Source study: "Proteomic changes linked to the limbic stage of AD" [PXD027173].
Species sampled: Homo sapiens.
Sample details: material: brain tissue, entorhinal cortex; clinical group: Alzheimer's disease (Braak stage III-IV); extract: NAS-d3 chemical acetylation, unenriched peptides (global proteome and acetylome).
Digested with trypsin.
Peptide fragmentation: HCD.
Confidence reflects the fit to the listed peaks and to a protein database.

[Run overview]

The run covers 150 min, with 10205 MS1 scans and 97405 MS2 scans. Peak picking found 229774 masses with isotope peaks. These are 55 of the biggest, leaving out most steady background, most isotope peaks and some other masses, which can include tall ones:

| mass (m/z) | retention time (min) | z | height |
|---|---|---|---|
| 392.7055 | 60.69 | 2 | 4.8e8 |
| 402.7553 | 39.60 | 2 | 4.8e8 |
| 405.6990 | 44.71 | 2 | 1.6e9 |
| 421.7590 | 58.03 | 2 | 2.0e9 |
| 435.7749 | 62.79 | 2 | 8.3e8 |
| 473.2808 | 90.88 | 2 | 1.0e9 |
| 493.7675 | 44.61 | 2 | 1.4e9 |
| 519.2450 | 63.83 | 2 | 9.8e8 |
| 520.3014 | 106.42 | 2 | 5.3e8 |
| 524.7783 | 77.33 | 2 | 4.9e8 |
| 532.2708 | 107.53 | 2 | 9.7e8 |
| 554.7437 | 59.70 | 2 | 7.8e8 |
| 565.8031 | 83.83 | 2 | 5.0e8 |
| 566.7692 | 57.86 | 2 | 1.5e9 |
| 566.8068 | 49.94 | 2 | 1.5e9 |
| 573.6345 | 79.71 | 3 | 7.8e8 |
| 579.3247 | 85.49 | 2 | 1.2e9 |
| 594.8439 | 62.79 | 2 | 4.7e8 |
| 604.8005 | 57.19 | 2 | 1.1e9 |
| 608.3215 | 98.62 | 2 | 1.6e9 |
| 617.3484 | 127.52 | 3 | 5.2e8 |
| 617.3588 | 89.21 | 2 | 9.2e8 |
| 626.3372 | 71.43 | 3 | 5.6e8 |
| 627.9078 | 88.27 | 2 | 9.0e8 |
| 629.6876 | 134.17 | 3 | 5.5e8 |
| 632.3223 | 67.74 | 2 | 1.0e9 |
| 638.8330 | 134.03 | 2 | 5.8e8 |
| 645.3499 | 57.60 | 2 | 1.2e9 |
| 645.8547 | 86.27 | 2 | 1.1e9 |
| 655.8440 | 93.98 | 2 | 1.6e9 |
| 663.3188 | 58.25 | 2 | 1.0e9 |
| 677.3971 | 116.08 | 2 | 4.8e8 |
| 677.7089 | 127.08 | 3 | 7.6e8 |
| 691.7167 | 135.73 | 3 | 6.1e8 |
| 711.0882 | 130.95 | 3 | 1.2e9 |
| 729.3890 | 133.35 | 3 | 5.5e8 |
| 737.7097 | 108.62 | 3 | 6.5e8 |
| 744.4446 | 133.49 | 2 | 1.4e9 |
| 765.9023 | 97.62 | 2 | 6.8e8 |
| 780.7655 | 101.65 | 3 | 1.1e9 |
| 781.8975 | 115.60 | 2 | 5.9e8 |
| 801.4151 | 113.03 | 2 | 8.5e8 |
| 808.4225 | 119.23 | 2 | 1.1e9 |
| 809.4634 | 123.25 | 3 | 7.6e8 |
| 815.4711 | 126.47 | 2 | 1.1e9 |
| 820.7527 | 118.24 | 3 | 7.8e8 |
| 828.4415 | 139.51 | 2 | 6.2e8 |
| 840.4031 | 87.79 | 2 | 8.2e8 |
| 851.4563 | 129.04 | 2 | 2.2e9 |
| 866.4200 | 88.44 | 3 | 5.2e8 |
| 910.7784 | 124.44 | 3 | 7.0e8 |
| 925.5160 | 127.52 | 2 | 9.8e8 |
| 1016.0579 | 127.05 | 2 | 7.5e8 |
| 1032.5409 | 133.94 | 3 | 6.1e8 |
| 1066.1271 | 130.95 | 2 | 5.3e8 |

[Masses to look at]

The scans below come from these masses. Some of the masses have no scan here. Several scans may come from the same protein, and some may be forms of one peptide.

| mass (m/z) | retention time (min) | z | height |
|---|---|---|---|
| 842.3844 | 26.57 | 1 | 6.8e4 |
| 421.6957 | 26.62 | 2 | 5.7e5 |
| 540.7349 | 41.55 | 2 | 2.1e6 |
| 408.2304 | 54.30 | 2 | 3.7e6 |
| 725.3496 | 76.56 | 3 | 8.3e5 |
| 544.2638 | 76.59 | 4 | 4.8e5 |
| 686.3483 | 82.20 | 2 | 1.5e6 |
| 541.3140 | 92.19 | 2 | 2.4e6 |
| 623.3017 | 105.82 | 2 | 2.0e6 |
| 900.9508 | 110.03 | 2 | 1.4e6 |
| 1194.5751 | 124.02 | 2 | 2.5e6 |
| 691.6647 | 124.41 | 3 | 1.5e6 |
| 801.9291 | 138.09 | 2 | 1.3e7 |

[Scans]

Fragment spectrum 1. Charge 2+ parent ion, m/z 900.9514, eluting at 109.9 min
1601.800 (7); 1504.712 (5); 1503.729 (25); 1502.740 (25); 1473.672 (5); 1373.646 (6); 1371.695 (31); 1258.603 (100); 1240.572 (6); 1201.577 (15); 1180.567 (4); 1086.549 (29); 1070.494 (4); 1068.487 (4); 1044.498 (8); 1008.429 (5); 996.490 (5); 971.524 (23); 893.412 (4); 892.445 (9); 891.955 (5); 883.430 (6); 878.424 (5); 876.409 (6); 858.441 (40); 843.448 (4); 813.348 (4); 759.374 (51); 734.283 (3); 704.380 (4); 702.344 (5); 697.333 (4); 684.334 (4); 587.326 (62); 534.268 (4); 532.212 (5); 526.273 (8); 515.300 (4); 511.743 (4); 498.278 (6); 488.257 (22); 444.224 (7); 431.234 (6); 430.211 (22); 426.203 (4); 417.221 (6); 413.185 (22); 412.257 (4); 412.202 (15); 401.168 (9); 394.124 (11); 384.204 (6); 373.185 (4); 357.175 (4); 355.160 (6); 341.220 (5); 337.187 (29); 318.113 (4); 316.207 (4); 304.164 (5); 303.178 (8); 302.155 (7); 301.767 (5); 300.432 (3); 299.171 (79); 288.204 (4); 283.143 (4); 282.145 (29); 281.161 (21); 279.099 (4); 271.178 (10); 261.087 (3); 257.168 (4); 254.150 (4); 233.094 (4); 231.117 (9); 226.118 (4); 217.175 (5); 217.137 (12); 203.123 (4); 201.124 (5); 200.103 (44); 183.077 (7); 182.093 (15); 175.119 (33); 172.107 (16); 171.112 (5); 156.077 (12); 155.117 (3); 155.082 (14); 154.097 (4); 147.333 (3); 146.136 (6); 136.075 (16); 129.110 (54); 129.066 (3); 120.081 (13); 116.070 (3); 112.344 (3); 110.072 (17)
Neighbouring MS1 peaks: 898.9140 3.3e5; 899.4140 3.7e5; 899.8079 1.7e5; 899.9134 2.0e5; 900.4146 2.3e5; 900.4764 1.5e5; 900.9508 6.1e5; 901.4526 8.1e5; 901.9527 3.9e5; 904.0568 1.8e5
Proposed peptide: QAVMIGDDIVGDVGGAQR [almost certain]
Matched peaks: 129.066 int(GA); 171.112 int(AV); 172.107 a2; 175.119 y1; 182.093 b2-H2O; 183.077 b2-NH3; 200.103 b2; 203.123 int(VM-CO); 231.117 int(VM); 271.178 a3; 281.161 b3-H2O; 282.145 b3-NH3; 299.171 b3; 302.155 int(AVM); 303.178 y2; 401.168 int(IGDD); 412.202 b4-H2O; 413.185 b4-NH3; 430.211 b4; 431.234 y4; 488.257 y5; 526.273 b5-NH3; 587.326 y6; 684.334 y7-H2O; 697.333 b7-H2O; 702.344 y7; 759.374 y8; 813.348 b8-NH3; 858.441 y9; 892.445 precursor-NH3++; 971.524 y10; 1086.549 y11; 1201.577 y12; 1258.603 y13; 1371.695 y14; 1502.740 y15; 1601.800 y16

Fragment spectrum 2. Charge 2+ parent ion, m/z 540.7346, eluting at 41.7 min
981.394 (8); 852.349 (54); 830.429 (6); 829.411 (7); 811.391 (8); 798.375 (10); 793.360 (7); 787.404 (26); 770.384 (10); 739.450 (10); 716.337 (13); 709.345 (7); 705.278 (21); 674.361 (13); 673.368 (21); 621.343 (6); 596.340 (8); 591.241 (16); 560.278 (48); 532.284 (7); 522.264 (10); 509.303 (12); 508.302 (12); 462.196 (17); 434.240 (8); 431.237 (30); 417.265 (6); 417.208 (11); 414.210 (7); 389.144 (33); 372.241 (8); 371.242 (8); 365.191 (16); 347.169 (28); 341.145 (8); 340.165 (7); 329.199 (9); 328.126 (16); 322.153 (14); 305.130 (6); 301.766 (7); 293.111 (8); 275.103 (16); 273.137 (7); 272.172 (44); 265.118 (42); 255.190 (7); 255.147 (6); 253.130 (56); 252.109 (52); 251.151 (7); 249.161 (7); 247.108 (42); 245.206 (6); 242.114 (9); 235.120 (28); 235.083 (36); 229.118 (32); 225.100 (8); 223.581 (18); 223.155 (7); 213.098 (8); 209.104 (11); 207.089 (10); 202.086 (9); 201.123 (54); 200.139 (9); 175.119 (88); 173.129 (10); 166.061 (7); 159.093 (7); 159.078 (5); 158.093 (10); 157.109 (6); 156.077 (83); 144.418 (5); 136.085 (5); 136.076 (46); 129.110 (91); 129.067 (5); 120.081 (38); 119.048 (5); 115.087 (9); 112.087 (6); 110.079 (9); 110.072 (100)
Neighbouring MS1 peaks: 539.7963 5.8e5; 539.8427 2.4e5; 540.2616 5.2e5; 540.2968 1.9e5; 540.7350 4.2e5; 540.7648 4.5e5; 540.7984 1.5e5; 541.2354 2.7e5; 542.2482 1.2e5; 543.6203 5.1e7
Proposed peptide: VEFNEDGDR [almost certain]
Matched peaks: 112.087 imm R-NH3; 120.081 imm F; 157.109 y1-H2O; 158.093 y1-NH3; 175.119 y1; 201.123 a2; 229.118 b2; 347.169 y3; 462.196 y4; 591.241 y5; 705.278 y6; 852.349 y7; 981.394 y8

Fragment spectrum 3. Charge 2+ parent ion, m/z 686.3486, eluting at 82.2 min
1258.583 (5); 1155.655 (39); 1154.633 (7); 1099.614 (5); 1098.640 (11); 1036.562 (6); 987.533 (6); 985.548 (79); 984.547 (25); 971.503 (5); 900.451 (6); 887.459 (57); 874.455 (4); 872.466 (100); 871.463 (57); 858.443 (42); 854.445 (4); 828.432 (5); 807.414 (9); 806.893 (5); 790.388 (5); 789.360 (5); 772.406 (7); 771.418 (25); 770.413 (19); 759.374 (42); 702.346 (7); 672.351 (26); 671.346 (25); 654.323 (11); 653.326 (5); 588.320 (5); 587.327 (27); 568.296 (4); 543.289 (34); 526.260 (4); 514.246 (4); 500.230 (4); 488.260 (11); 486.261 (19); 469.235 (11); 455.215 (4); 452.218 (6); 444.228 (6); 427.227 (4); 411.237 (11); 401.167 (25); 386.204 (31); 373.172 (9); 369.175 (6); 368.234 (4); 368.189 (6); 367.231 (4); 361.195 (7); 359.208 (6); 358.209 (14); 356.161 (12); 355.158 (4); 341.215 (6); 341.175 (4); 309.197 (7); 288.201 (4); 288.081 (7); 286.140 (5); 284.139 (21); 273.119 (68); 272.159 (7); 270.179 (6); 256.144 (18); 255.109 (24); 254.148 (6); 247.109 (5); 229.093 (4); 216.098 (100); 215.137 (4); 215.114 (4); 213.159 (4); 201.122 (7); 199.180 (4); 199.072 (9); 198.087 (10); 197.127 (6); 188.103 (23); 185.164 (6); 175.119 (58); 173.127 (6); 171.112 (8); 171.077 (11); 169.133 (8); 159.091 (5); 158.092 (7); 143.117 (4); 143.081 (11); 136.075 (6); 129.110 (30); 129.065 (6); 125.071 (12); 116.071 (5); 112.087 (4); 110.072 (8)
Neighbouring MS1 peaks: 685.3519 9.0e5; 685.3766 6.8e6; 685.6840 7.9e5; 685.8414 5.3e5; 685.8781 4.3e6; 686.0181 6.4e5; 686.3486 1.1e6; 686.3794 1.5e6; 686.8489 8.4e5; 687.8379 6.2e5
Compared with scan 1, this peptide measures about 429.21 Da lighter. Recurring here: scan 1's y1, y5, y6, y7, y8, y9 and y13.
Proposed peptide: IGDDIVGDVGGAQR [almost certain]
Matched peaks: 112.087 imm R-NH3; 143.117 a2; 158.092 y1-NH3; 171.112 b2; 175.119 y1; 286.140 b3; 373.172 a4; 401.167 b4; 486.261 y10++; 488.260 y5; 514.246 b5; 587.327 y6; 702.346 y7; 759.374 y8; 858.443 y9; 1258.583 y13

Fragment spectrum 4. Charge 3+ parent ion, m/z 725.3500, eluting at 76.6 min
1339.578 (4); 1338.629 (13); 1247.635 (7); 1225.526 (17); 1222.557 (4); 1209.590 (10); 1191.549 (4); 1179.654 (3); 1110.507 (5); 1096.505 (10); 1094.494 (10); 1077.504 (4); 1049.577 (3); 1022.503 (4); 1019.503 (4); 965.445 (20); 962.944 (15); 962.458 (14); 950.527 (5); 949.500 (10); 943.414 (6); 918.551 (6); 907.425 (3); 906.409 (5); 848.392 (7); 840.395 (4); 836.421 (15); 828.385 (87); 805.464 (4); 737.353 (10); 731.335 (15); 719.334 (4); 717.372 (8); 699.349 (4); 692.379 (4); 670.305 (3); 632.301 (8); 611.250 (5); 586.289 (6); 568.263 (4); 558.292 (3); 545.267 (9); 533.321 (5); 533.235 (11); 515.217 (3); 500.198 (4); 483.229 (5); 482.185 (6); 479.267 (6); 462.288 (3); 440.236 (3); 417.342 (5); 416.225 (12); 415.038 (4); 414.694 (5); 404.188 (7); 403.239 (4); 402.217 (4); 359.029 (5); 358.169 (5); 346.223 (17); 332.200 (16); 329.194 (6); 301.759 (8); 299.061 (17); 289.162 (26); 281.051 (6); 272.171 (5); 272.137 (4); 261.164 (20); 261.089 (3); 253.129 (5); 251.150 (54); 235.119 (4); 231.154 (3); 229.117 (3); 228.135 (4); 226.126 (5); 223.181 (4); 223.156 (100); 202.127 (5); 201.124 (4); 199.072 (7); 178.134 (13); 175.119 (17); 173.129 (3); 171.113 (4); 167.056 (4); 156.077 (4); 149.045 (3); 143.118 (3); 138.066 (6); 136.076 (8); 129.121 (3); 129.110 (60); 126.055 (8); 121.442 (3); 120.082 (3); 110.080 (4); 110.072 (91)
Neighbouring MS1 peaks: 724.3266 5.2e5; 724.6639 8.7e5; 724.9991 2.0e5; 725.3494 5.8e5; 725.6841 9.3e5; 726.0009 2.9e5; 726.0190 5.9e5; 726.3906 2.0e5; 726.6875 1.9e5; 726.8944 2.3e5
Proposed peptide: HILDGGSGVIMEHPGEESPGR [almost certain]
Matched peaks: 110.072 imm H; 175.119 y1; 201.124 int(LD-CO); 223.156 a2; 229.117 int(LD); 235.119 int(HP); 251.150 b2; 261.089 int(ME); 329.194 y3; 346.223 b3-H2O; 414.694 y8++; 416.225 y4; 479.267 b4; 483.229 y9++; 500.198 int(PGEES); 545.267 y5; 719.334 y13++; 731.335 y7; 737.353 b8; 828.385 y8; 836.421 b9; 848.392 y17++; 949.500 b10; 962.458 y19++; 962.944 b19-H2O++; 965.445 y9; 1094.494 y10; 1209.590 b12; 1225.526 y11; 1338.629 y12

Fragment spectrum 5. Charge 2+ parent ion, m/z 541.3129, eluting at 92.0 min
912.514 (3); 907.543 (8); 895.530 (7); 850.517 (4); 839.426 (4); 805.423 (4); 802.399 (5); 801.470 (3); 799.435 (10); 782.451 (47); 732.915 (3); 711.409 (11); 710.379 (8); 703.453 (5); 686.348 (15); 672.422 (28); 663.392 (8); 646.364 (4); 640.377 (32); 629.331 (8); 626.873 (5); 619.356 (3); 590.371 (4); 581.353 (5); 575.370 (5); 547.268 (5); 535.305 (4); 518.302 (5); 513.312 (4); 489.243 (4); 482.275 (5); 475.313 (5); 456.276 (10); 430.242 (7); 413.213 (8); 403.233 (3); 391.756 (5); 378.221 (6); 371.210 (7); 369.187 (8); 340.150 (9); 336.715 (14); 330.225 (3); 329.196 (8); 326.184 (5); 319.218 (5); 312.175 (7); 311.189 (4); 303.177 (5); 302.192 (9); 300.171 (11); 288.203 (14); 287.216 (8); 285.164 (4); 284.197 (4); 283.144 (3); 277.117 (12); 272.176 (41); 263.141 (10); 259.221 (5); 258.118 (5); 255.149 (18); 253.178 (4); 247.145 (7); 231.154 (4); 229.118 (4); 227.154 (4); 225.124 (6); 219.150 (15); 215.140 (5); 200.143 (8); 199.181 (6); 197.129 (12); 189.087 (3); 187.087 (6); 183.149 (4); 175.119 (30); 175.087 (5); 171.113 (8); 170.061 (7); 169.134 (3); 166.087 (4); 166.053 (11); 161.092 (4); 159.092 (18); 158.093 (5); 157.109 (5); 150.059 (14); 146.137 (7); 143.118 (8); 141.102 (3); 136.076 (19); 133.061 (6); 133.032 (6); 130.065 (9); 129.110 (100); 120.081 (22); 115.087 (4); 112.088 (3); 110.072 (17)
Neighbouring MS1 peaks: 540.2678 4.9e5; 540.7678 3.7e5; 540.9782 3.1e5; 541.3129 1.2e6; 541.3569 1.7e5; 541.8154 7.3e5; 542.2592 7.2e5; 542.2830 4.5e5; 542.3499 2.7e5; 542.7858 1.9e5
Proposed peptide: WIAAPLPGTR [almost certain]
Matched peaks: 112.088 imm R-NH3; 157.109 y1-H2O; 158.093 y1-NH3; 159.092 imm W; 175.119 y1; 272.176 a2; 300.171 b2; 312.175 y6-NH3++; 371.210 b3; 413.213 y4-NH3; 430.242 y4; 640.377 y6; 711.409 y7; 782.451 y8; 895.530 y9

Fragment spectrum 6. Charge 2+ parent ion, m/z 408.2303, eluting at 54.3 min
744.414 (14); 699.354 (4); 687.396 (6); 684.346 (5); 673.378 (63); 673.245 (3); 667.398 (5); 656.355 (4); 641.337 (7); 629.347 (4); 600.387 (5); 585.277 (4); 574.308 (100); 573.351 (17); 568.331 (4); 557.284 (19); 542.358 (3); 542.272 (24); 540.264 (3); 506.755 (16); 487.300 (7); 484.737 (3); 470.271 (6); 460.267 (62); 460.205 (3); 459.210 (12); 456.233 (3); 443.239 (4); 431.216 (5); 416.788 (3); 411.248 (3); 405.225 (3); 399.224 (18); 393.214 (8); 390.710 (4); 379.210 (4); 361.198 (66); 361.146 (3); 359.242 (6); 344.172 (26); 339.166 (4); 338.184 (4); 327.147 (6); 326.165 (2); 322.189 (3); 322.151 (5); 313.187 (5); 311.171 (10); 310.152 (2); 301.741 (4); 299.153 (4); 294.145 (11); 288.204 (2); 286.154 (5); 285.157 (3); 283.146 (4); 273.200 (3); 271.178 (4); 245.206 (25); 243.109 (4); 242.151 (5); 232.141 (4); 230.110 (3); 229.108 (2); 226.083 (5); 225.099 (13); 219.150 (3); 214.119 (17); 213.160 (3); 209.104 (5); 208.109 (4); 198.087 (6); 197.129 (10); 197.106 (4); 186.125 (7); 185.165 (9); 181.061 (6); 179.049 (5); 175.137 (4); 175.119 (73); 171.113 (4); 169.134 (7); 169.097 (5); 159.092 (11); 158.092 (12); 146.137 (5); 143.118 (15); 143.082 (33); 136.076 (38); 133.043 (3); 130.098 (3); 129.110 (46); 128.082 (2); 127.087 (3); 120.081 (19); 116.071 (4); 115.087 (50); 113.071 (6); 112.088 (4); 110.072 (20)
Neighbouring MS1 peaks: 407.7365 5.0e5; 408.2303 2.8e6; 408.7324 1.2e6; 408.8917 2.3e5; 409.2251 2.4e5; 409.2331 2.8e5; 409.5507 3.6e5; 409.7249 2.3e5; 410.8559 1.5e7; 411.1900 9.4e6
Proposed peptide: AAVNVWR [almost certain]
Matched peaks: 112.088 imm R-NH3; 115.087 a2; 143.082 b2; 143.118 int(AV-CO); 158.092 y1-NH3; 159.092 imm W; 171.113 int(AV); 175.119 y1; 186.125 int(VN-CO); 214.119 int(VN); 242.151 b3; 285.157 int(AVN); 286.154 int(VW); 313.187 int(VNV); 338.184 b4-H2O; 339.166 b4-NH3; 344.172 y2-NH3; 361.198 y2; 399.224 precursor-H2O++; 443.239 y3-NH3; 460.267 y3; 557.284 y4-NH3; 574.308 y4; 641.337 b6; 656.355 y5-NH3; 673.378 y5; 744.414 y6

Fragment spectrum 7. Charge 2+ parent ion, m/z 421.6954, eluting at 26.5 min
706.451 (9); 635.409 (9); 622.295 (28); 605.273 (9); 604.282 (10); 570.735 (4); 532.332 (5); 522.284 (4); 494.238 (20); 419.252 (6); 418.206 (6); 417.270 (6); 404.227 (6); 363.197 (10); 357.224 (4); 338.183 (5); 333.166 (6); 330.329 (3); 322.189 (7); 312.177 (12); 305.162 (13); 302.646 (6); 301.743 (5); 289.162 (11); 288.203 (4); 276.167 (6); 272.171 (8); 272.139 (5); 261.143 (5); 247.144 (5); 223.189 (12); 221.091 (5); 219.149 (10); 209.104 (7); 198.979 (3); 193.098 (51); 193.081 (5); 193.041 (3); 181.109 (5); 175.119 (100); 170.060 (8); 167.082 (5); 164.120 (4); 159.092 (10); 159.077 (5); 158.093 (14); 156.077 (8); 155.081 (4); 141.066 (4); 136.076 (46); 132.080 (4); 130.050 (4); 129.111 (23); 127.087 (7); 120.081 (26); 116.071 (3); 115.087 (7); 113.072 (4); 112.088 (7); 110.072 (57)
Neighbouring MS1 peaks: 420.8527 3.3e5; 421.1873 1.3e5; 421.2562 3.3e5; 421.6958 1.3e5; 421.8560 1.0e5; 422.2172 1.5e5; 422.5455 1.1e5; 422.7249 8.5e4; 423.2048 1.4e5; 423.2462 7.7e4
Proposed peptide: GYQMSTR [almost certain]
Matched peaks: 112.088 imm R-NH3; 136.076 imm Y; 158.093 y1-NH3; 175.119 y1; 193.098 a2; 221.091 b2; 276.167 y2; 302.646 y5-H2O++; 363.197 y3; 494.238 y4; 604.282 y5-H2O; 605.273 y5-NH3; 622.295 y5

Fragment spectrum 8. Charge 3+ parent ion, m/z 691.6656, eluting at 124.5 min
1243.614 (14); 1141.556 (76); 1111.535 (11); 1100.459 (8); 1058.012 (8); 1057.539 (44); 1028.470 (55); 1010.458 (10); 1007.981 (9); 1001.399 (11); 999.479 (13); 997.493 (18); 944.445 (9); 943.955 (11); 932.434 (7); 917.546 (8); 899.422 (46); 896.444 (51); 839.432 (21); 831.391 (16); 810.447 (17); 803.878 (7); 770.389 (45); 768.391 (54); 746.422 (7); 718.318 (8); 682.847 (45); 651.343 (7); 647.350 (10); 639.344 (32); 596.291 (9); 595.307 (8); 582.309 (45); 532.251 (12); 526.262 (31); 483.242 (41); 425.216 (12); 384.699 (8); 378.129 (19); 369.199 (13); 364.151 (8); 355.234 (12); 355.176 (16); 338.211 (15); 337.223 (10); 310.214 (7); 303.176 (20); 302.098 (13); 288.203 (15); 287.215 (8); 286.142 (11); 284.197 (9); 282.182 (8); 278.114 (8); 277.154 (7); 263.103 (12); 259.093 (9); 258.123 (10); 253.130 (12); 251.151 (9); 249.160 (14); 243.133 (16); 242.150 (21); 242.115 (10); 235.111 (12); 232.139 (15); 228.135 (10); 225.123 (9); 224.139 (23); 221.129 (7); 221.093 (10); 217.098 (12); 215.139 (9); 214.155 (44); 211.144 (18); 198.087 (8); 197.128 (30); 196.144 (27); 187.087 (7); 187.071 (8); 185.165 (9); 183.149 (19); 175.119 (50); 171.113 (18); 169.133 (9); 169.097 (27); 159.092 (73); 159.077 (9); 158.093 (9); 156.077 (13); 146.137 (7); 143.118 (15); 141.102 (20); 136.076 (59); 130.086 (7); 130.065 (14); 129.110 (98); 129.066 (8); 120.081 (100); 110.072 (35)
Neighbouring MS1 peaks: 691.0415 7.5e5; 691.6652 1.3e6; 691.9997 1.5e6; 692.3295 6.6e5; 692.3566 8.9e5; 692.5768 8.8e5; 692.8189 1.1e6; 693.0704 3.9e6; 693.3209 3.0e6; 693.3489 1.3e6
Proposed peptide: IPAWTFDMNTGAWVNHGR [almost certain]
Matched peaks: 110.072 imm H; 120.081 imm F; 158.093 y1-NH3; 159.092 imm W; 175.119 y1; 183.149 a2; 211.144 b2; 232.139 y2; 282.182 b3; 355.176 int(PAW); 364.151 int(TFD); 369.199 y3; 384.699 y6++; 483.242 y4; 582.309 y5; 718.318 int(PAWTFD); 768.391 y6; 831.391 b7; 839.432 y7; 896.444 y8; 944.445 b8-H2O; 997.493 y9; 1111.535 y10
Probably mixed in: QLLEEMLTSYR/2 at m/z 691.85, with 242.150 b2; 355.234 b3; 425.216 y3; 526.262 y4; 639.344 y5; 770.389 y6; 899.422 y7; 1028.470 y8; 1141.556 y9

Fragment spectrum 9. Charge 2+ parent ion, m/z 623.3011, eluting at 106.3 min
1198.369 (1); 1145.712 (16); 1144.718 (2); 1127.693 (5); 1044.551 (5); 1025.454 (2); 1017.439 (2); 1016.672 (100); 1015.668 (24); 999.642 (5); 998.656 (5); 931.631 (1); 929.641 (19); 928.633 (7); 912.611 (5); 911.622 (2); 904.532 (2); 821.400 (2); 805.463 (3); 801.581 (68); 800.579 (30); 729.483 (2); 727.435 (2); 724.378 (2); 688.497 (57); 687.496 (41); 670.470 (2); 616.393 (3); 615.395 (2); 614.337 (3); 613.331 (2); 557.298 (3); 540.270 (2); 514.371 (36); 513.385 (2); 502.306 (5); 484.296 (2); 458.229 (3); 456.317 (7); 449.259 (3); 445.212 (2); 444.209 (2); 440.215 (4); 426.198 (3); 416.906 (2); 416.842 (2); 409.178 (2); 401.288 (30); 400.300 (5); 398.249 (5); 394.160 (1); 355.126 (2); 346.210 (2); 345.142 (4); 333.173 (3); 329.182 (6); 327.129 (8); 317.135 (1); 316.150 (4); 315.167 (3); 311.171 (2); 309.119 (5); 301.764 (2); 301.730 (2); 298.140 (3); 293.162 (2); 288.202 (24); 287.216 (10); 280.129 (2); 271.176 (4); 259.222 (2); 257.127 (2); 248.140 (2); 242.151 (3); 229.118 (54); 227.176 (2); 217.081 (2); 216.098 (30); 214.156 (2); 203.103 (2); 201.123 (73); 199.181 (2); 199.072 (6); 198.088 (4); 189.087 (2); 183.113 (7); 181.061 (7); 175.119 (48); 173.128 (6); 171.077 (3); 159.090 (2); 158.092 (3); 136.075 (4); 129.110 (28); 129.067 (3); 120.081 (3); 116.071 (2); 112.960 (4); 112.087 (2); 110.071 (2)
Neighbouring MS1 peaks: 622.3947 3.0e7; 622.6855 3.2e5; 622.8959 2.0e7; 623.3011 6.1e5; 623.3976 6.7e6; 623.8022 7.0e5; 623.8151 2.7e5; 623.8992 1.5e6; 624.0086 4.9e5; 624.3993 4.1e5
Proposed peptide: none found

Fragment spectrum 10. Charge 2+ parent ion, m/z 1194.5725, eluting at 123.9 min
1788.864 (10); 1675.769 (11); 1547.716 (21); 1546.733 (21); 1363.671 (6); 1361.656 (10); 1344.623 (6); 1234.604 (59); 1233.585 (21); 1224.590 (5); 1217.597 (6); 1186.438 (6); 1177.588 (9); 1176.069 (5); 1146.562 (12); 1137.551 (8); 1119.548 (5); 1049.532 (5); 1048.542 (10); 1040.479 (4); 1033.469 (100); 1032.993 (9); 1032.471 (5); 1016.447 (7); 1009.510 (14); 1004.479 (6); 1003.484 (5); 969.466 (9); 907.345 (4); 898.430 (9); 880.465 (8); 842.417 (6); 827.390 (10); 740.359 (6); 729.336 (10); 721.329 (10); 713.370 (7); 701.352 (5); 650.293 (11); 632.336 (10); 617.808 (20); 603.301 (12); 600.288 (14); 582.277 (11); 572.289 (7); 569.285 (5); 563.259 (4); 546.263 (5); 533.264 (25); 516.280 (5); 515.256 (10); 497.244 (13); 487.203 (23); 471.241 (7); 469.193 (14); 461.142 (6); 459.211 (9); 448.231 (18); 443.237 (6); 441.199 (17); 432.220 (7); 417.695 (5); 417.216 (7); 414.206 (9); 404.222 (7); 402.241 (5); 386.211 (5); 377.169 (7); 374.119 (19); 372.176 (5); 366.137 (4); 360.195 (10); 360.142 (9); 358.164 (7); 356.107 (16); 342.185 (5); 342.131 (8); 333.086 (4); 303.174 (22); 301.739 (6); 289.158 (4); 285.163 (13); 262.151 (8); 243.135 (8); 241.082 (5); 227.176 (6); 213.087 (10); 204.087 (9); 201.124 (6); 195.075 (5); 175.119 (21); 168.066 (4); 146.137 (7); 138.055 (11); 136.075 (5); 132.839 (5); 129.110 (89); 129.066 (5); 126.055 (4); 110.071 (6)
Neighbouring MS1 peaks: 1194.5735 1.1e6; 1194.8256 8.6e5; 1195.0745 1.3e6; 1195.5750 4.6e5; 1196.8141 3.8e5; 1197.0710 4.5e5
Proposed peptide: EEDIILEGQQSLPSQASDWSR [almost certain]
Matched peaks: 175.119 y1; 241.082 b2-H2O; 262.151 y2; 356.107 b3-H2O; 358.164 int(EDI); 374.119 b3; 448.231 y3; 459.211 a4; 469.193 b4-H2O; 487.203 b4; 563.259 y4; 582.277 b5-H2O; 600.288 b5; 650.293 y5; 713.370 b6; 721.329 y6; 842.417 b7; 1016.447 y9-NH3; 1033.469 y9; 1137.551 b10-H2O; 1146.562 y10; 1224.590 b11-H2O; 1233.585 y11; 1344.623 y12-NH3; 1361.656 y12; 1546.733 y14; 1675.769 y15; 1788.864 y16

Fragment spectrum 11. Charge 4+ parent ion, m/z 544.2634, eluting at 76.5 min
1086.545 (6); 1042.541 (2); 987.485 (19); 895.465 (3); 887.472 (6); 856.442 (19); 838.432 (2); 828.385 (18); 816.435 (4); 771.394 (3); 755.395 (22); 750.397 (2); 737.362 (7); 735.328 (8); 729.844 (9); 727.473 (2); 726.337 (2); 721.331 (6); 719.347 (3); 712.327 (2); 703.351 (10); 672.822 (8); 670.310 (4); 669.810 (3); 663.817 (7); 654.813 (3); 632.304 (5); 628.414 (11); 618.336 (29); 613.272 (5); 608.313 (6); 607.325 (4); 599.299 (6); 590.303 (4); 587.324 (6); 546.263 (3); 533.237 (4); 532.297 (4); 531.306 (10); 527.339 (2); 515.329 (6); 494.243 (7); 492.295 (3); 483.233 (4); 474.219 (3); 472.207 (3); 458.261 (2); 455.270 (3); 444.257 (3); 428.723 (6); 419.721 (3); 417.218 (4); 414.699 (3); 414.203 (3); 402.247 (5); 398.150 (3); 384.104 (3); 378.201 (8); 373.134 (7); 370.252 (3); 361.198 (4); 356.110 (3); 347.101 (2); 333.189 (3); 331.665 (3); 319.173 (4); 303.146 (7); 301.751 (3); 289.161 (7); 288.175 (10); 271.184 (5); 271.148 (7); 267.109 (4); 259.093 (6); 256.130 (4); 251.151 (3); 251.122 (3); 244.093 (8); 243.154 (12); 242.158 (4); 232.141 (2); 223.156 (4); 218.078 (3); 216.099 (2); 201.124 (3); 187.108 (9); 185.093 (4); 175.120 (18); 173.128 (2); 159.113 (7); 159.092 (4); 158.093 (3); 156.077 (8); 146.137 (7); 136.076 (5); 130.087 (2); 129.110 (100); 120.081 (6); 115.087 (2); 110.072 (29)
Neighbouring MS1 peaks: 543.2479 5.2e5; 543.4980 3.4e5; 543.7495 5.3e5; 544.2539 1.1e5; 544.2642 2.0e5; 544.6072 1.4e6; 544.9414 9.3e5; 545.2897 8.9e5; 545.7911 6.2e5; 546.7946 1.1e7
Same neutral mass as scan 4, at another charge and at about the same time. Recurring here: that scan's b2, b8, y1, y8, y8++, y9++ and y13++.
Proposed peptide: HILDGGSGVIMEHPGEESPGR [highly likely]
Matched peaks: 110.072 imm H; 158.093 y1-NH3; 175.120 y1; 223.156 a2; 232.141 y2; 251.151 b2; 331.665 b7-H2O++; 414.699 y8++; 474.219 y9-H2O++; 483.233 y9++; 613.272 y11++; 669.810 y12++; 670.310 y12++ M+1; 719.347 y13++; 737.362 b8; 828.385 y8

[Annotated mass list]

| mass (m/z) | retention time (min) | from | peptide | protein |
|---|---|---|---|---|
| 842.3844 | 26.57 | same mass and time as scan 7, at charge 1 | GYQMSTR | GRIN1 |
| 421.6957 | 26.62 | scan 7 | GYQMSTR | GRIN1 |
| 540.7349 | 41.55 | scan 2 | VEFNEDGDR | GRIN1 |
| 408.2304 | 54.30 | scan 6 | AAVNVWR | GRIN1 |
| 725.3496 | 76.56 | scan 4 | HILDGGSGVIMEHPGEESPGR | FAM171B |
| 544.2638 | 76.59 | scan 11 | HILDGGSGVIMEHPGEESPGR | FAM171B |
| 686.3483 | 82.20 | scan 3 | IGDDIVGDVGGAQR | LHPP |
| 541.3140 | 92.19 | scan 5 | WIAAPLPGTR | FAM171B |
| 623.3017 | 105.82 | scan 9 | unassigned | - |
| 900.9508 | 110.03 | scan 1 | QAVMIGDDIVGDVGGAQR | LHPP |
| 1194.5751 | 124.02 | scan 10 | EEDIILEGQQSLPSQASDWSR | FAM171B |
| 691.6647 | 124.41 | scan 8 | IPAWTFDMNTGAWVNHGR | FAM171B |
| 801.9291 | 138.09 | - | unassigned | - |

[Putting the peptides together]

- Scans 1 and 3: 2 peptides of Phospholysine phosphohistidine inorganic pyrophosphate phosphatase (LHPP, Q9H008). These scans cover residues 208-225 of its 270 residues.
- Scans 2, 6 and 7: 3 peptides of Glutamate receptor ionotropic, NMDA 1 (GRIN1, Q05586). These scans cover residues 338-346, 391-397 and 853-859 of its 938 residues.
- Scans 4, 5, 8, 10 and 11: 4 peptides of Protein FAM171B (FAM171B, Q6P995). These scans cover residues 289-306, 328-337, 602-622 and 762-782 of its 826 residues.